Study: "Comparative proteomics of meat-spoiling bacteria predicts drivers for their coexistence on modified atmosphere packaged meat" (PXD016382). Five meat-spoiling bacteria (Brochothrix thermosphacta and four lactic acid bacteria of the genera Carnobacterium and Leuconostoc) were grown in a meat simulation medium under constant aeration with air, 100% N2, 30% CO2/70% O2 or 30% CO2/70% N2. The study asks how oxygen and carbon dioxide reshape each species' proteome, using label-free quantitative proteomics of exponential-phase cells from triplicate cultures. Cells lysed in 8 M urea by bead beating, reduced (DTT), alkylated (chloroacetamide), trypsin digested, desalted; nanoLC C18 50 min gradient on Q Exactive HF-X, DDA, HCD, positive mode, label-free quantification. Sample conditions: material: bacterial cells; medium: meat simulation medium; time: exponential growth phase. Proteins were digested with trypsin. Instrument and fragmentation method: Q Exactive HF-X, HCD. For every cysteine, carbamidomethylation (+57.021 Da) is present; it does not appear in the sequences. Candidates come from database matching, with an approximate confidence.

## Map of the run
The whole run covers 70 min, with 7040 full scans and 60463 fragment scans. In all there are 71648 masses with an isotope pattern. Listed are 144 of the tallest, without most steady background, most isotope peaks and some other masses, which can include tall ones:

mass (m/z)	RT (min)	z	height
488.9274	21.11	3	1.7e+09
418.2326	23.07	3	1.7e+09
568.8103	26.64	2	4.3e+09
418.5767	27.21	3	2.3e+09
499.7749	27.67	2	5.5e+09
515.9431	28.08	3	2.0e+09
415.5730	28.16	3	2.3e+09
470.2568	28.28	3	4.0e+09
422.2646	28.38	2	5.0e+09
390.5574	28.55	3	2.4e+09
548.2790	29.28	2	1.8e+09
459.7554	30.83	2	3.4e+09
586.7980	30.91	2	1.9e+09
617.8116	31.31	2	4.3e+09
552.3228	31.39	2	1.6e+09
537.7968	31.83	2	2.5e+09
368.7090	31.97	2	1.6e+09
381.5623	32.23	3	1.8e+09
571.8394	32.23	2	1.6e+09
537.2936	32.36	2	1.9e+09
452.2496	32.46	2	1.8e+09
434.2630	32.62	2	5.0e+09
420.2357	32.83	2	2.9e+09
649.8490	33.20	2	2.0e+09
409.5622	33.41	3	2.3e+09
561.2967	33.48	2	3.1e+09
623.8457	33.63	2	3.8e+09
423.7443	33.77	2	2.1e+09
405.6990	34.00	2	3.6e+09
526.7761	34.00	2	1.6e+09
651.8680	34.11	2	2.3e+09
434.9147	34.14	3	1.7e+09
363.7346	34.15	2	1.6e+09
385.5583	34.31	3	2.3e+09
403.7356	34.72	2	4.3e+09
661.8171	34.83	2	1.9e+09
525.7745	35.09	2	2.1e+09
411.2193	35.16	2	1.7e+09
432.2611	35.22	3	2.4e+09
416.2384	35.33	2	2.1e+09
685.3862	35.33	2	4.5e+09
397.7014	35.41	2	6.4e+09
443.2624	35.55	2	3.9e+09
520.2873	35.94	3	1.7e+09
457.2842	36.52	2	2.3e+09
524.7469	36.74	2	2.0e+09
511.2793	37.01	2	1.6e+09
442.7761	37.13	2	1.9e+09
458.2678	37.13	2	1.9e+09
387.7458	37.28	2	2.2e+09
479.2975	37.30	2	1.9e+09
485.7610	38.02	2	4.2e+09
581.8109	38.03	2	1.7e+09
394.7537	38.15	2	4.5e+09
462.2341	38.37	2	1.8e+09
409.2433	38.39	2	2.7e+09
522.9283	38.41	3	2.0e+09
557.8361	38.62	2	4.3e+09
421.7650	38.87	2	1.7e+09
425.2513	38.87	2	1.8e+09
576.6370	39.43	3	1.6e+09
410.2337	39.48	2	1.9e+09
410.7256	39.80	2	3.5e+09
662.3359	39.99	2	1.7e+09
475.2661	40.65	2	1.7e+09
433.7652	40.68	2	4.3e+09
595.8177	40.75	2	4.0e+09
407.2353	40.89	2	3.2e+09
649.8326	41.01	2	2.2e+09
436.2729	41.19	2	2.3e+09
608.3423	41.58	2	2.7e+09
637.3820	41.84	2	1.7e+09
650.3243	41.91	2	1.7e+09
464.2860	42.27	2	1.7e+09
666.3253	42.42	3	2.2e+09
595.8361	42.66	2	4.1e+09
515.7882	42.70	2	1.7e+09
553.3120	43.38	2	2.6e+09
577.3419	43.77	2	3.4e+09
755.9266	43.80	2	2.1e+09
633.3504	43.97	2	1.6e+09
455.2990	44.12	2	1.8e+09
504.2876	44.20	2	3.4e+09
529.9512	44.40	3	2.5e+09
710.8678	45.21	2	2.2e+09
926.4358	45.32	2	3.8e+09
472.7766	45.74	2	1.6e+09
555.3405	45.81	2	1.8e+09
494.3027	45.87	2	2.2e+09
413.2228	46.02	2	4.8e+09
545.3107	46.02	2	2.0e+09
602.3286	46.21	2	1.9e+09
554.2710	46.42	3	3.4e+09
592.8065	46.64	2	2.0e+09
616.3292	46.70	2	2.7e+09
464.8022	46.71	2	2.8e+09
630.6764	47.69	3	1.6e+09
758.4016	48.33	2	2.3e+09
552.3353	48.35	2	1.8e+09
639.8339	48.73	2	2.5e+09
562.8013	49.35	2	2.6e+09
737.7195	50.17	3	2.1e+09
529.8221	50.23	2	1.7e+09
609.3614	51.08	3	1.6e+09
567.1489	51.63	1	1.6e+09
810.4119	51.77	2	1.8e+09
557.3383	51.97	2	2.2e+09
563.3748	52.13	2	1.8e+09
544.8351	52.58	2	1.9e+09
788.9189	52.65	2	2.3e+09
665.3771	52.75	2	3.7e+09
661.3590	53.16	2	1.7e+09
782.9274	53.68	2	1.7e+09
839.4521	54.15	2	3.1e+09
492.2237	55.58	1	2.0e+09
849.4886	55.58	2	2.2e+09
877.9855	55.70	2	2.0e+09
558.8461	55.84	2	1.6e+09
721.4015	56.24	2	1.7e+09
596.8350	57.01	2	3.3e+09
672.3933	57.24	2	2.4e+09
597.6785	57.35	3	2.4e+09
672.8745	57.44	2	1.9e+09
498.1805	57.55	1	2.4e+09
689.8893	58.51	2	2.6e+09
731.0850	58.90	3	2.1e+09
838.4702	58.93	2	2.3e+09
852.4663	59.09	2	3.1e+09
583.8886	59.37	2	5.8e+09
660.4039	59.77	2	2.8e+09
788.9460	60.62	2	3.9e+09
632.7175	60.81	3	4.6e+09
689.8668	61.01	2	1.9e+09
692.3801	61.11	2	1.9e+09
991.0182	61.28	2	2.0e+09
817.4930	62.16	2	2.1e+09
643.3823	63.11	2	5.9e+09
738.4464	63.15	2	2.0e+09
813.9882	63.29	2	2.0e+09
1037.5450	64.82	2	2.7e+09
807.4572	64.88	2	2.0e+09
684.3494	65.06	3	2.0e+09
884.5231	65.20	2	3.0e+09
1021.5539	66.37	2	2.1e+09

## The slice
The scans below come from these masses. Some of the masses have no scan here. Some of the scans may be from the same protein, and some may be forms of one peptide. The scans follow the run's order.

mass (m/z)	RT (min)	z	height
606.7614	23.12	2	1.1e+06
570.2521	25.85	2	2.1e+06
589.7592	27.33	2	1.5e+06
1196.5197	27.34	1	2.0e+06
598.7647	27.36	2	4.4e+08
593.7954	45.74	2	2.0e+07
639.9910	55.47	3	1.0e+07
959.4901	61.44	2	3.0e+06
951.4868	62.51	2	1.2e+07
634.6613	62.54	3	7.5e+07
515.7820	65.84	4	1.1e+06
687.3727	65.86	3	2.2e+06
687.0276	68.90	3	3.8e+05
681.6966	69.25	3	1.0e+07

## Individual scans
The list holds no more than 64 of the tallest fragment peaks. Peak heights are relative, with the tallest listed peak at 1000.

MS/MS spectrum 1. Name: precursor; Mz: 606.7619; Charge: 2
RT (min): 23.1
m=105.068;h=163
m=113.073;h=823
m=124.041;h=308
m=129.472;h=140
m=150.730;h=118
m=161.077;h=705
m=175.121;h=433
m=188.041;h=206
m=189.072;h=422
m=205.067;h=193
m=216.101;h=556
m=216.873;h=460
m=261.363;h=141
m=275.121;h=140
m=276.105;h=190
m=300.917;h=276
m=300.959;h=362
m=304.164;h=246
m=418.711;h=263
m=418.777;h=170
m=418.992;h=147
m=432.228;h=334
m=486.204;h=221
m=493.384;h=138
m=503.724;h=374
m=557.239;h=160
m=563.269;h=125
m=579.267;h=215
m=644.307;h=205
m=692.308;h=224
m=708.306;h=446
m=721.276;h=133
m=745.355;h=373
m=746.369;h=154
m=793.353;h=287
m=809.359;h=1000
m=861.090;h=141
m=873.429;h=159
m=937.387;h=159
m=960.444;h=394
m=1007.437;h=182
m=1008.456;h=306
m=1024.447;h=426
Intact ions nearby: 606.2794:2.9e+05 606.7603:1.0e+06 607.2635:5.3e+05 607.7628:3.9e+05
Assignments: 175.121 (y1 +R); 304.164 (y2 +E); 432.228 (y3 +Q); 579.267 (y4 +M(+15.99)); 708.306 (y5 +E); 809.359 (y6 +T); 1024.447 (y8 +SQ); 189.072 (b2 +GM); 276.105 (b3 +S); 644.307 (y5-64); 745.355 (y6-64); 960.444 (y8-64); 1007.437 (y8-17); 503.724 (y8-18^2); 161.077 (a2)
Candidate sequences:
1) GMSQTEM(+15.99)QER 99%
From: Probable DNA-directed RNA polymerase subunit delta (rpoE, A0A1D2LST6)

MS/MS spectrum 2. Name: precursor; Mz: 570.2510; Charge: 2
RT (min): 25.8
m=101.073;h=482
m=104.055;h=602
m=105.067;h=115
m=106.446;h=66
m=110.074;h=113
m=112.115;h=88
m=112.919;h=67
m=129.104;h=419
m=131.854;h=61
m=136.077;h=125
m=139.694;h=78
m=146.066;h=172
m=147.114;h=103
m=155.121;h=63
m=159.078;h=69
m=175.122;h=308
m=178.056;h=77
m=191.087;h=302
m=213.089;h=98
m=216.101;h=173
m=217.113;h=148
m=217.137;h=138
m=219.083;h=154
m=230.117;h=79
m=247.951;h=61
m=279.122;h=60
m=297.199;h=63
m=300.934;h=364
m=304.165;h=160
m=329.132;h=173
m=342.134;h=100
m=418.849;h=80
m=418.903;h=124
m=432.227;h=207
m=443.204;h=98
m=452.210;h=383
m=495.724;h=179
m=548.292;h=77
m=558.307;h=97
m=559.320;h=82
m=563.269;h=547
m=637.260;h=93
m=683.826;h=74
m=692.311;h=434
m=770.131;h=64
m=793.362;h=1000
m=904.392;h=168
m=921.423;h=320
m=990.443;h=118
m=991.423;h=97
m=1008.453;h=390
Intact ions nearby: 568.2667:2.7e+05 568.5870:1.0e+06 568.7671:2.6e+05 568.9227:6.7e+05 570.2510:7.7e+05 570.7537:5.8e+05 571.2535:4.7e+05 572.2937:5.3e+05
Relative to scan 1, the neutral mass is about 73.02 Da lighter. Recurring here: scan 1's y1, y2 and y3.
Assignments: 175.122 (y1 +R); 304.165 (y2 +E); 432.227 (y3 +Q); 563.269 (y4 +M); 692.311 (y5 +E); 793.362 (y6 +T); 921.423 (y7 +Q); 1008.453 (y8 +S); 219.083 (b2 +MS); 904.392 (y7-17); 452.210 (y7-18^2); 990.443 (y8-18); 991.423 (y8-17); 495.724 (y8-18^2); 329.132 (b3-18); 191.087 (a2); 216.101 (internal SQ); 230.117 (internal QT); 101.073 (immonium Q); 104.055 (immonium M)
Candidate sequences:
1) MSQTEMQER 99%
From: Probable DNA-directed RNA polymerase subunit delta (rpoE, A0A1D2LST6)

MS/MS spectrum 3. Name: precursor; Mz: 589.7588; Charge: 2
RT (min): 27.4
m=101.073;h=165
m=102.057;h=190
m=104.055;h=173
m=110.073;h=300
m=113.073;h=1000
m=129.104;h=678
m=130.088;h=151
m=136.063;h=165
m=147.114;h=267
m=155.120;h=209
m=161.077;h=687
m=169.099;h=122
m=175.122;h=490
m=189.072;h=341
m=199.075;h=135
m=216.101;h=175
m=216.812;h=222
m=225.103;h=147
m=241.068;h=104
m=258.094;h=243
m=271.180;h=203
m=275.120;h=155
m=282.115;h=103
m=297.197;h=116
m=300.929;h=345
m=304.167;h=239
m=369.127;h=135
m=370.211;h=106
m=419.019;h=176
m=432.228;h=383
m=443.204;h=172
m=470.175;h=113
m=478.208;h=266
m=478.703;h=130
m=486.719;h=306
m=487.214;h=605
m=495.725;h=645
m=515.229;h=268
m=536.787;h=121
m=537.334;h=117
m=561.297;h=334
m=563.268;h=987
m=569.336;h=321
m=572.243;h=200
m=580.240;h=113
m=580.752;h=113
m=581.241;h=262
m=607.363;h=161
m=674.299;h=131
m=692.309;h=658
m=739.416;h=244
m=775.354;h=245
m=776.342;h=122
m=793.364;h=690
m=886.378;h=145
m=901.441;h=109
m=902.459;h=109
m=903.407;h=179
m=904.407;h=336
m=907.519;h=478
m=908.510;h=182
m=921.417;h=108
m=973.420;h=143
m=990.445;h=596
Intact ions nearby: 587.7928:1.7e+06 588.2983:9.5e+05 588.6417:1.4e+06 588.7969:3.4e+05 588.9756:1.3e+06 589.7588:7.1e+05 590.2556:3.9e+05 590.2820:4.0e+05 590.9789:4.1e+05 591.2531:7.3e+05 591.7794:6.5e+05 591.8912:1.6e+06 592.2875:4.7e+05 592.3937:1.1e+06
Compared with scan 1, this peptide measures about 34.01 Da lighter. The peaks in common include scan 1's b2, y1, y2 and y3. Moved by the same mass: scan 1's y8 to 990.445.
Assignments: 175.122 (y1 +R); 304.167 (y2 +E); 432.228 (y3 +Q); 563.268 (y4 +M); 692.309 (y5 +E); 793.364 (y6 +T); 921.417 (y7 +Q); 990.445 (y8 +S(-18.01)); 495.725 (y8^2); 189.072 (b2 +GM); 258.094 (b3 +S(-18.01)); 674.299 (y5-18); 775.354 (y6-18); 776.342 (y6-17); 903.407 (y7-18); 904.407 (y7-17); 973.420 (y8-17); 486.719 (y8-18^2); 487.214 (y8-17^2); 369.127 (b4-17); 470.175 (b5-17); 161.077 (a2); 580.752 (precursor-18^2); 581.241 (precursor-17^2); 101.073 (immonium Q); 102.057 (immonium E); 104.055 (immonium M)
Candidate sequences:
1) GMS(-18.01)QTEMQER 90%
From: Probable DNA-directed RNA polymerase subunit delta (rpoE, A0A1D2LST6)

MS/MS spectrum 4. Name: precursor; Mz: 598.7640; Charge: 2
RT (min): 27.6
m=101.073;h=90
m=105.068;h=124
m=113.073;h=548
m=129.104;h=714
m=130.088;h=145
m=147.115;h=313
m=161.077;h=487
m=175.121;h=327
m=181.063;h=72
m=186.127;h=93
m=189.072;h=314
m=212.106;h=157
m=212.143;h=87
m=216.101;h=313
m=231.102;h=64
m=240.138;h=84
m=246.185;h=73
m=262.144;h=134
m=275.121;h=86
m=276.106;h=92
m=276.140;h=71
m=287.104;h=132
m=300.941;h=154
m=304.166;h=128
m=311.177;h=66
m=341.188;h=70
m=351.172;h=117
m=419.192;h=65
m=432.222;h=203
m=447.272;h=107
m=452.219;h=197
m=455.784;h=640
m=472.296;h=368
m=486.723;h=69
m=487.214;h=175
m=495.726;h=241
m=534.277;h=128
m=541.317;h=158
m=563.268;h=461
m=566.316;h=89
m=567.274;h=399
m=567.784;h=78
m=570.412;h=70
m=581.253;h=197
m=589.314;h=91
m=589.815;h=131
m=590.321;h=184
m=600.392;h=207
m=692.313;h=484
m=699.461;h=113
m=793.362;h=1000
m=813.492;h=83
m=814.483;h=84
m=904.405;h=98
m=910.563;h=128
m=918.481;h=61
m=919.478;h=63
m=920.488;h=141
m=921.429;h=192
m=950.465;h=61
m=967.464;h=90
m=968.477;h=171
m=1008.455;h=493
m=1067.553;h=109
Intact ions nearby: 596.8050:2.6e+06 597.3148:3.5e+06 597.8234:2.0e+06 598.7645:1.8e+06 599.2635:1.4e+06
Against scan 1, the neutral mass is about 16.00 Da lighter. Recurring here: that scan's b2, b3, y1, y2 and y3. Moved by the same mass: that scan's y4 to 563.268, y5 to 692.313, y6 to 793.362, y8 to 1008.455.
Assignments: 175.121 (y1 +R); 304.166 (y2 +E); 432.222 (y3 +Q); 563.268 (y4 +M); 692.313 (y5 +E); 793.362 (y6 +T); 921.429 (y7 +Q); 1008.455 (y8 +S); 189.072 (b2 +GM); 276.106 (b3 +S); 495.726 (y8-18^2); 161.077 (a2); 101.073 (immonium Q)
Candidate sequences:
1) GMSQTEMQER 99%
From: Probable DNA-directed RNA polymerase subunit delta (rpoE, A0A1D2LST6)

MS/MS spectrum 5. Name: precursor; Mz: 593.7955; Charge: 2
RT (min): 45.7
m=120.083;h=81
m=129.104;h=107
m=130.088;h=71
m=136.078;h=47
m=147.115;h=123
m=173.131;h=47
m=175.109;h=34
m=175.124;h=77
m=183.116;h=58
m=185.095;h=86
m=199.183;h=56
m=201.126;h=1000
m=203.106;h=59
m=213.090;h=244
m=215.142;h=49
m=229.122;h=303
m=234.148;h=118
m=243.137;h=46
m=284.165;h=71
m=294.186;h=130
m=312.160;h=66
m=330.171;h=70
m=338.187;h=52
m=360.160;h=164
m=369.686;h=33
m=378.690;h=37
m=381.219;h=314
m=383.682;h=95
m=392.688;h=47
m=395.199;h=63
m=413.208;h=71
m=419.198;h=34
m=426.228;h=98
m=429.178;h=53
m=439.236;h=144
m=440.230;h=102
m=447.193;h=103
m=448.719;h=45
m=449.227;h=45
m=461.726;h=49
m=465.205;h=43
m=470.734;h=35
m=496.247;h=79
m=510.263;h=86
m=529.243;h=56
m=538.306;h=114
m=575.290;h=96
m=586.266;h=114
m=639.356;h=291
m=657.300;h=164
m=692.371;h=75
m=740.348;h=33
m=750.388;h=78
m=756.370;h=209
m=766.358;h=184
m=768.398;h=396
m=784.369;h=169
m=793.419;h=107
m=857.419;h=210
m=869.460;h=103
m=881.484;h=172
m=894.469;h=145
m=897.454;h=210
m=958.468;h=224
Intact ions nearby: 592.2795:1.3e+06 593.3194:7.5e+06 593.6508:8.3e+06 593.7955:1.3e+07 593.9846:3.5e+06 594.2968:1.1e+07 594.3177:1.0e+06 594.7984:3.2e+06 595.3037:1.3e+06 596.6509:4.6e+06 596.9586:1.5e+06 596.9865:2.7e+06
Assignments: 147.115 (y1 +K); 294.186 (y2 +F); 510.263 (y4 +SE); 657.300 (y5 +M(+15.99)); 756.370 (y6 +V); 378.690 (y6^2); 857.419 (y7 +T); 958.468 (y8 +T); 229.122 (b2 +DL); 330.171 (b3 +T); 129.104 (y1-18); 130.088 (y1-17); 692.371 (y6-64); 369.686 (y6-18^2); 793.419 (y7-64); 894.469 (y8-64); 470.734 (y8-18^2); 312.160 (b3-18); 413.208 (b4-18); 201.126 (a2); 120.083 (immonium F)
Candidate sequences:
1) DLTTVM(+15.99)SEFK 99%
From: Probable DNA-directed RNA polymerase subunit delta (rpoE, A0A1D2LST6)
Further peaks fit a co-eluting peptide: ARDGEGPTLIETVTYR/3 at m/z 593.32, with 338.187 (y2); 439.236 (y3); 529.243 (b5); 538.306 (y4); 586.266 (b6); 639.356 (y5); 768.398 (y6); 784.369 (b8); 881.484 (y7); 897.454 (b9)

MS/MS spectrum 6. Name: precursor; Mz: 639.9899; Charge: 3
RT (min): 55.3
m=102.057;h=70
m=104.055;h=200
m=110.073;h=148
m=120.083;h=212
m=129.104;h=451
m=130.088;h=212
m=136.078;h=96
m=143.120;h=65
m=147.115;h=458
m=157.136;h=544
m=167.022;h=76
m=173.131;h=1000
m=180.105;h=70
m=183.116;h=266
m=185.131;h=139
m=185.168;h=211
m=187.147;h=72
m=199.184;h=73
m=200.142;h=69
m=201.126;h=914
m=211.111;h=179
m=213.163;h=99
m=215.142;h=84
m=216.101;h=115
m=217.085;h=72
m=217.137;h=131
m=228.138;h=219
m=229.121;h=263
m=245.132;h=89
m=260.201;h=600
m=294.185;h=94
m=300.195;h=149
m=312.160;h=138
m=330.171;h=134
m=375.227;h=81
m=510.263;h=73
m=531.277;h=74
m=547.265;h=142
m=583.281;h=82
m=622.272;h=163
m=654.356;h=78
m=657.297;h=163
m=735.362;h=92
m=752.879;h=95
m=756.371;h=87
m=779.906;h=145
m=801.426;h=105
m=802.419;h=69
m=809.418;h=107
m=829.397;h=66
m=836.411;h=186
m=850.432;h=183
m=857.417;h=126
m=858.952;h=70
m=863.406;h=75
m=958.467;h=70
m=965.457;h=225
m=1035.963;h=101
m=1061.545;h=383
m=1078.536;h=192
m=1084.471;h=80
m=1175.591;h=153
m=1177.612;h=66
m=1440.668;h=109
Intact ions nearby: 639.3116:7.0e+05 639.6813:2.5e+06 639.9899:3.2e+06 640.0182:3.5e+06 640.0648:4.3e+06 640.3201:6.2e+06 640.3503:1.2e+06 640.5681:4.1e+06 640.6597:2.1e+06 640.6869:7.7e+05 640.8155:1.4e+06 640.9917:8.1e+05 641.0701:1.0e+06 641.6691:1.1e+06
Against scan 5, this peptide measures about 731.37 Da heavier. The peaks in common include that scan's y1, y2, y4, y5, y6, y7 and y8. Shifted by that mass: scan 5's b3 to 1061.545 (b9 here).
Assignments: 147.115 (y1 +K); 294.185 (y2 +F); 510.263 (y4 +SE); 657.297 (y5 +M(+15.99)); 756.371 (y6 +V); 857.417 (y7 +T); 958.467 (y8 +T); 779.906 (y13^2); 229.121 (b2 +EV); 1061.545 (b9); 531.277 (b9^2); 129.104 (y1-18); 130.088 (y1-17); 211.111 (b2-18); 829.397 (b7-18); 102.057 (a1); 201.126 (a2); 312.160 (internal DLT-18); 330.171 (internal DLT); 104.055 (immonium M); 120.083 (immonium F)
Candidate sequences:
1) EVMPFKDLTTVM(+15.99)SEFK 99%
From: Probable DNA-directed RNA polymerase subunit delta (rpoE, A0A1D2LST6)

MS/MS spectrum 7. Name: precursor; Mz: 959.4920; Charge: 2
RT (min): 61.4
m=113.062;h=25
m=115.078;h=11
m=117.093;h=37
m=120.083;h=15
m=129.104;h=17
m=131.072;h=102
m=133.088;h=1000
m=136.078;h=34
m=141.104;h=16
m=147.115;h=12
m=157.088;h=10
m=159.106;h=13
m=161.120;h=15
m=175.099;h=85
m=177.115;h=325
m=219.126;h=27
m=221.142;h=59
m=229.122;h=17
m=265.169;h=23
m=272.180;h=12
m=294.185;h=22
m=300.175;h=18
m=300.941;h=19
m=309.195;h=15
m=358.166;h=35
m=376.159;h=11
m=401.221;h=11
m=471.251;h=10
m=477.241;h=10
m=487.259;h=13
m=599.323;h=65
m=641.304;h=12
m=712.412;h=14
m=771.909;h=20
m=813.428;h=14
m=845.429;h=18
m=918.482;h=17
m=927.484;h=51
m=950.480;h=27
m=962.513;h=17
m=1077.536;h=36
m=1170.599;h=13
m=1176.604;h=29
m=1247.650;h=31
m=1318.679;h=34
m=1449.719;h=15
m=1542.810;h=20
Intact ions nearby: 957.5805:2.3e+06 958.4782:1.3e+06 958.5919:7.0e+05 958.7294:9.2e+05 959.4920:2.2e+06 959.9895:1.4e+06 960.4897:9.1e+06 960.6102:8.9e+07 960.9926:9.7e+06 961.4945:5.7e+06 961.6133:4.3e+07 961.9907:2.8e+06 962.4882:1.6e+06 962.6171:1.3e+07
Same neutral mass as scan 6, at another charge, but 6 min later. A modification may sit on another residue here, which would move the fragments between the two sites. Recurring here: scan 6's b2, y1 and y2.
Assignments: 147.115 (y1 +K); 294.185 (y2 +F); 641.304 (y5 +MSE); 1542.810 (y13); 771.909 (y13^2); 845.429 (y14^2 +M(+15.99)); 229.122 (b2 +EV); 376.159 (b3 +M(+15.99)); 1077.536 (b9); 129.104 (y1-18); 813.428 (y14-64^2); 927.484 (precursor-64^2); 950.480 (precursor-18^2); 120.083 (immonium F)
Candidate sequences:
1) EVM(+15.99)PFKDLTTVMSEFK 90%
From: Probable DNA-directed RNA polymerase subunit delta (rpoE, A0A1D2LST6)
Further peaks fit a co-eluting peptide: IDELMAAVDSYIPTPER/2 at m/z 960.49, with 358.166 (b3); 401.221 (y3); 471.251 (b4); 599.323 (y5); 712.412 (y6); 962.513 (y8); 1176.604 (y10); 1247.650 (y11); 1318.679 (y12); 1449.719 (y13)

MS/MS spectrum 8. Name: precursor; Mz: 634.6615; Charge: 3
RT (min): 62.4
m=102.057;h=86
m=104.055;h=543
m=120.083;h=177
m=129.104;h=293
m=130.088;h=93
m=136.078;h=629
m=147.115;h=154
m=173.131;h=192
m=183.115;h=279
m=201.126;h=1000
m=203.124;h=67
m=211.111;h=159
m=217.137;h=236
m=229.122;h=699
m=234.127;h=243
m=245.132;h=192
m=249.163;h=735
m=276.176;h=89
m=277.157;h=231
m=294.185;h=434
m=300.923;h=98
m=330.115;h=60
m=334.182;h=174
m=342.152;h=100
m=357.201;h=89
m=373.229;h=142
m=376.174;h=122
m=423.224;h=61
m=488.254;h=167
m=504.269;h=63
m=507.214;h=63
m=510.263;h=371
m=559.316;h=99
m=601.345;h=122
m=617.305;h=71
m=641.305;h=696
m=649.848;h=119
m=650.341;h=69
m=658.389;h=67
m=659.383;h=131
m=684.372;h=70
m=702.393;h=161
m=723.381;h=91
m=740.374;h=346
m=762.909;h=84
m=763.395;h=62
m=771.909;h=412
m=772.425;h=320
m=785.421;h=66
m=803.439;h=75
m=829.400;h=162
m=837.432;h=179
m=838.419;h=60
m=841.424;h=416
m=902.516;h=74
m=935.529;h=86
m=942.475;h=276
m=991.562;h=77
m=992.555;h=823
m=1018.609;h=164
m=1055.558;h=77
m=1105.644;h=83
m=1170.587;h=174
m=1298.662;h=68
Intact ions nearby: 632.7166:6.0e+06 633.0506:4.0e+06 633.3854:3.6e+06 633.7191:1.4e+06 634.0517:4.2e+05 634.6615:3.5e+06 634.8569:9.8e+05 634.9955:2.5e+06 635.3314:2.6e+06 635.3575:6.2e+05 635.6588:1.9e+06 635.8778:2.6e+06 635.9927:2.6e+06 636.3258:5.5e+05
Against scan 6, this peptide measures about 15.99 Da lighter. Shared peaks include scan 6's b2, y1, y2 and y4. Shifted by that mass, divided by the ion's charge: scan 6's y5 to 641.305, y6 to 740.374, y7 to 841.424, y8 to 942.475, y13^2 to 771.909.
Assignments: 147.115 (y1 +K); 294.185 (y2 +F); 510.263 (y4 +SE); 641.305 (y5 +M); 740.374 (y6 +V); 841.424 (y7 +T); 942.475 (y8 +T); 1055.558 (y9 +L); 1170.587 (y10 +D); 649.848 (y11^2 +K); 723.381 (y12^2 +F); 771.909 (y13^2 +P); 837.432 (y14^2 +M); 229.122 (b2 +EV); 129.104 (y1-18); 130.088 (y1-17); 276.176 (y2-18); 277.157 (y2-17); 762.909 (y13-18^2); 763.395 (y13-17^2); 211.111 (b2-18); 342.152 (b3-18); 829.400 (b7-18); 102.057 (a1); 201.126 (a2); 217.137 (internal PF-28); 245.132 (internal PF); 373.229 (internal PFK); 376.174 (internal MPF); 488.254 (internal PFKD); 504.269 (internal MPFK); 601.345 (internal PFKDL); 702.393 (internal PFKDLT); 104.055 (immonium M); 120.083 (immonium F)
Candidate sequences:
1) EVMPFKDLTTVMSEFK 99%
From: Probable DNA-directed RNA polymerase subunit delta (rpoE, A0A1D2LST6)

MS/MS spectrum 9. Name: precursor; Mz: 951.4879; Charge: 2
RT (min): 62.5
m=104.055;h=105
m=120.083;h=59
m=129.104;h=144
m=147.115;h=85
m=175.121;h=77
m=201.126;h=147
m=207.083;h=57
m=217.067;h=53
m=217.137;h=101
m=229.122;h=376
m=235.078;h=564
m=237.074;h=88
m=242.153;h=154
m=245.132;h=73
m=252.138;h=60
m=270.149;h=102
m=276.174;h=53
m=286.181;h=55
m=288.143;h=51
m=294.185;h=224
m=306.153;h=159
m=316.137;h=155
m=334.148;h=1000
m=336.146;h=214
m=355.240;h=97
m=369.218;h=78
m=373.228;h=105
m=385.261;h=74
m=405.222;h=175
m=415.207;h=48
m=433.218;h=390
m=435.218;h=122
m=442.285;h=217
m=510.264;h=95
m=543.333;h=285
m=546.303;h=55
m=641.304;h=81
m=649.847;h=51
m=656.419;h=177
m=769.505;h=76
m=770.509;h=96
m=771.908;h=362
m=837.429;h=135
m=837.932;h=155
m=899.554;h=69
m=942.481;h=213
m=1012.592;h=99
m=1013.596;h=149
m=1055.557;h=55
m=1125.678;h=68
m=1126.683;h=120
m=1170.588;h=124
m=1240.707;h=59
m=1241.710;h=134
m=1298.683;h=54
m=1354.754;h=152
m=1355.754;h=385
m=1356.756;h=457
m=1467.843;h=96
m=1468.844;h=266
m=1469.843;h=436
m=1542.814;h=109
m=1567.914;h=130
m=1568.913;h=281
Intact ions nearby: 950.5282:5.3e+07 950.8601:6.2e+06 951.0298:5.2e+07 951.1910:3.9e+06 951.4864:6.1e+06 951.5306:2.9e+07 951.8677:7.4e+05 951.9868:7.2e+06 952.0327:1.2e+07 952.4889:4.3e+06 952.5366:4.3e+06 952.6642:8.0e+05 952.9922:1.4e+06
The same neutral mass as scan 8, in a different charge state and at about the same time. Recurring here: that scan's y2, y4, y5, y9, y10, y11^2, y13^2 and y14^2.
Assignments: 147.115 (y1 +K); 294.185 (y2 +F); 510.264 (y4 +SE); 641.304 (y5 +M); 1055.557 (y9); 1170.588 (y10 +D); 1298.683 (y11 +K); 649.847 (y11^2); 1542.814 (y13 +PF); 771.908 (y13^2); 837.429 (y14^2 +M); 229.122 (b2 +EV); 129.104 (y1-18); 276.174 (y2-18); 405.222 (y3-18); 201.126 (a2); 942.481 (precursor-18^2); 373.228 (internal PFK); 104.055 (immonium M); 120.083 (immonium F); 837.932 (y14^2+i)
Candidate sequences:
1) EVMPFKDLTTVMSEFK 99%
From: Probable DNA-directed RNA polymerase subunit delta (rpoE, A0A1D2LST6)
Further peaks fit a co-eluting peptide: M(+15.99)SVVINDLNEIITGPLR/2 at m/z 950.53, with 175.121 (y1); 235.078 (b2); 334.148 (b3); 385.261 (y3); 433.218 (b4); 442.285 (y4); 543.333 (y5); 546.303 (b5); 656.419 (y6); 769.505 (y7); 1012.592 (y9); 1125.678 (y10); 1240.707 (y11); 1354.754 (y12); 1467.843 (y13)

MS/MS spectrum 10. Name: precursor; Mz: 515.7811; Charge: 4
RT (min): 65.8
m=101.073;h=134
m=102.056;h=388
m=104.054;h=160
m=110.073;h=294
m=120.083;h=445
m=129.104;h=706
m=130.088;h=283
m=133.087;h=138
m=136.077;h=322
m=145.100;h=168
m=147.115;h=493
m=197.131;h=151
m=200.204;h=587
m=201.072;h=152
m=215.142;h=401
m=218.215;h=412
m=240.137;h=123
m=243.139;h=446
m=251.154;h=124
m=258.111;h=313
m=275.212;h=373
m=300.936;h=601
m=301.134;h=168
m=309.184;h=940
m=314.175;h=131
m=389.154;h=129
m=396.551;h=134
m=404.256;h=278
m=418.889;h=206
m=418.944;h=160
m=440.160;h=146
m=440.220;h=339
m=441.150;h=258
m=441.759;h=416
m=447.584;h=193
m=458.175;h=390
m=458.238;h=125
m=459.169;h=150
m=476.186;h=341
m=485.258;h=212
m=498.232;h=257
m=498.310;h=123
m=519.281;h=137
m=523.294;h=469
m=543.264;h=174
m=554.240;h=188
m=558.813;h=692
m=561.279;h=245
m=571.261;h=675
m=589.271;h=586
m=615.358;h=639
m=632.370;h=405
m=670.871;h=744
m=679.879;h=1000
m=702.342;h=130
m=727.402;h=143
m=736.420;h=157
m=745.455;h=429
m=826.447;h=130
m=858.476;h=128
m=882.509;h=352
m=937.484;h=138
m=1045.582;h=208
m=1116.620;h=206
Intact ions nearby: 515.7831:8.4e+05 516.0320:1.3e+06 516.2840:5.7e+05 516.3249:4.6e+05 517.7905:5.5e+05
Assignments: 147.115 (y1 +K); 275.212 (y2 +K); 404.256 (y3 +E); 519.281 (y4 +D); 632.370 (y5 +L); 745.455 (y6 +I); 882.509 (y7 +H); 441.759 (y7^2); 1045.582 (y8 +Y); 523.294 (y8^2); 1116.620 (y9 +A); 558.813 (y9^2); 615.358 (y10^2 +L); 679.879 (y11^2 +E); 736.420 (y12^2 +I); 258.111 (b2 +QE); 389.154 (b3 +M); 476.186 (b4 +S); 589.271 (b5 +L); 129.104 (y1-18); 130.088 (y1-17); 670.871 (y11-18^2); 458.175 (b4-18); 571.261 (b5-18); 101.073 (a1); 561.279 (a5); 215.142 (internal IE-28); 243.139 (internal IE); 251.154 (internal HI); 301.134 (internal YH); 314.175 (internal ELA); 485.258 (internal LAYH); 102.056 (immonium E); 104.054 (immonium M); 110.073 (immonium H); 136.077 (immonium Y)
Candidate sequences:
1) QEMSLIELAYHILDEKK 99%
From: Probable DNA-directed RNA polymerase subunit delta (rpoE, A0A1D2LST6)

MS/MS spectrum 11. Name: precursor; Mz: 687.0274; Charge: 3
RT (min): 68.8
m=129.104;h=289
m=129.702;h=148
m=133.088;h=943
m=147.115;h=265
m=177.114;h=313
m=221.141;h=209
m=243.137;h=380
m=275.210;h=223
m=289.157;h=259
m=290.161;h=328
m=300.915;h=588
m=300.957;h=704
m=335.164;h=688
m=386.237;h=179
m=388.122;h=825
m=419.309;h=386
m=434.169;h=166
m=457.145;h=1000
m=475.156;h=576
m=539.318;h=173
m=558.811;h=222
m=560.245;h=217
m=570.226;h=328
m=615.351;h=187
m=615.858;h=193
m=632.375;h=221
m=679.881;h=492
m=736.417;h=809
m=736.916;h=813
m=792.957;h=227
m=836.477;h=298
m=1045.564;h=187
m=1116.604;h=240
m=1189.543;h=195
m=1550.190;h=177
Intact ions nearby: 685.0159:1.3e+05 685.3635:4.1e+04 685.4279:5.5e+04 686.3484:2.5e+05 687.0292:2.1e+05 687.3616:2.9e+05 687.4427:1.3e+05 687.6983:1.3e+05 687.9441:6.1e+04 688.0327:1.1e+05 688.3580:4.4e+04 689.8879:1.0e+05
Against scan 10, this peptide measures about 1.03 Da lighter. Shared peaks include scan 10's y2, y5, y8, y9, y9^2, y10^2, y11^2 and y12^2. Moved by the same mass: scan 10's b3 to 388.122, b4 to 475.156.
Assignments: 147.115 (y1 +K); 275.210 (y2 +K); 632.375 (y5 +LDE); 1045.564 (y8 +YHI); 1116.604 (y9 +A); 558.811 (y9^2); 615.351 (y10^2 +L); 679.881 (y11^2 +E); 736.417 (y12^2 +I); 792.957 (y13^2 +L); 836.477 (y14^2 +S); 388.122 (b3 +(-17.03)-QEM(+15.99)); 475.156 (b4 +S); 129.104 (y1-18); 386.237 (y3-18); 457.145 (b4-18); 570.226 (b5-18); 243.137 (internal IE); 615.858 (y10^2+i); 736.916 (y12^2+i)
Candidate sequences:
1) (-17.03)-QEM(+15.99)SLIELAYHILDEKK 99%
From: Probable DNA-directed RNA polymerase subunit delta (rpoE, A0A1D2LST6)

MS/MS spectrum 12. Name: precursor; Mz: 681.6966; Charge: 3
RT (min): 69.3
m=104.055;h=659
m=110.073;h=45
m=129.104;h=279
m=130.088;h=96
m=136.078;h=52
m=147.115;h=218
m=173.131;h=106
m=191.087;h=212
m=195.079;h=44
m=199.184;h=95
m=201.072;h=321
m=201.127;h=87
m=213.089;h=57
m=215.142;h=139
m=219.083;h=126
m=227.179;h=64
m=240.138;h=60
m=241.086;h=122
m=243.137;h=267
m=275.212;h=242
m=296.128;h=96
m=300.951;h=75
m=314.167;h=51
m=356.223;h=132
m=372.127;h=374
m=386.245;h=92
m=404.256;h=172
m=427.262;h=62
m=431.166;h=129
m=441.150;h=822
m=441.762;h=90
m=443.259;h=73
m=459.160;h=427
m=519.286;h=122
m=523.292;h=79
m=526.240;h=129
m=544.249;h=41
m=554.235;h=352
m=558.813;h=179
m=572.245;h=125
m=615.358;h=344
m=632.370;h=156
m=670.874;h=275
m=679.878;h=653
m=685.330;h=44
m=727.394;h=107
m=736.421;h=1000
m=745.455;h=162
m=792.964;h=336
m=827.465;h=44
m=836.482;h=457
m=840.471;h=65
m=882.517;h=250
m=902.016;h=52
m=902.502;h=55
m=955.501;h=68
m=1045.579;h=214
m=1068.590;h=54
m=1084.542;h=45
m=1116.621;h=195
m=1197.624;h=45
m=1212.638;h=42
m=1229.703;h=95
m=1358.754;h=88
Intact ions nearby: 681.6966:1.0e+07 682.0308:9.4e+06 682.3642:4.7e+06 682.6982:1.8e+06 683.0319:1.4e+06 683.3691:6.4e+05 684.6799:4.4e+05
Against scan 11, this peptide measures about 15.99 Da lighter. The peaks in common include scan 11's y8, y9, y9^2, y10^2, y11^2, y12^2, y13^2 and y14^2. Moved by the same mass: scan 11's b3 to 372.127, b4 to 459.160.
Assignments: 147.115 (y1 +K); 275.212 (y2 +K); 404.256 (y3 +E); 519.286 (y4 +D); 632.370 (y5 +L); 745.455 (y6 +I); 882.517 (y7 +H); 441.762 (y7^2); 1045.579 (y8 +Y); 523.292 (y8^2); 1116.621 (y9 +A); 558.813 (y9^2); 1229.703 (y10 +L); 615.358 (y10^2); 1358.754 (y11 +E); 679.878 (y11^2); 736.421 (y12^2 +I); 792.964 (y13^2 +L); 836.482 (y14^2 +S); 241.086 (b2 +(-17.03)-QE); 372.127 (b3 +M); 459.160 (b4 +S); 572.245 (b5 +L); 685.330 (b6 +I); 129.104 (y1-18); 130.088 (y1-17); 386.245 (y3-18); 670.874 (y11-18^2); 441.150 (b4-18); 554.235 (b5-18); 213.089 (a2); 431.166 (a4); 544.249 (a5); 173.131 (internal SL-28); 191.087 (internal MS-28); 199.184 (internal LI-28); 201.072 (internal MS-18); 201.127 (internal SL); 215.142 (internal IE-28); 219.083 (internal MS); 227.179 (internal LI); 243.137 (internal IE); 356.223 (internal LIE); 427.262 (internal IELA); 443.259 (internal SLIE); 104.055 (immonium M); 110.073 (immonium H); 136.078 (immonium Y)
Candidate sequences:
1) (-17.03)-QEMSLIELAYHILDEKK 99%
From: Probable DNA-directed RNA polymerase subunit delta (rpoE, A0A1D2LST6)

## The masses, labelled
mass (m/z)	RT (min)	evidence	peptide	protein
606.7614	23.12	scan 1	GMSQTEM(+15.99)QER	rpoE
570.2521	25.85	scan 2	MSQTEMQER	rpoE
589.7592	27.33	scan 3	GMS(-18.01)QTEMQER	rpoE
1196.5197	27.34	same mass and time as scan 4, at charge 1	GMSQTEMQER	rpoE
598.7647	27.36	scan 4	GMSQTEMQER	rpoE
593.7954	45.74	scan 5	DLTTVM(+15.99)SEFK	rpoE
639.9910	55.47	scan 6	EVMPFKDLTTVM(+15.99)SEFK	rpoE
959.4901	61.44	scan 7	EVM(+15.99)PFKDLTTVMSEFK	rpoE
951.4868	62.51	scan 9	EVMPFKDLTTVMSEFK	rpoE
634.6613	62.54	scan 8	EVMPFKDLTTVMSEFK	rpoE
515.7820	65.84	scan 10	QEMSLIELAYHILDEKK	rpoE
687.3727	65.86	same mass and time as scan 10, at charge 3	QEMSLIELAYHILDEKK	rpoE
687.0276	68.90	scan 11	(-17.03)-QEM(+15.99)SLIELAYHILDEKK	rpoE
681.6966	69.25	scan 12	(-17.03)-QEMSLIELAYHILDEKK	rpoE

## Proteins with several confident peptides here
- Scans 1, 2, 3, 4, 5, 6, 7, 8, 9, 10, 11 and 12: 5 peptides of Probable DNA-directed RNA polymerase subunit delta (rpoE, A0A1D2LST6). These scans cover residues 12-54 of its 168 residues.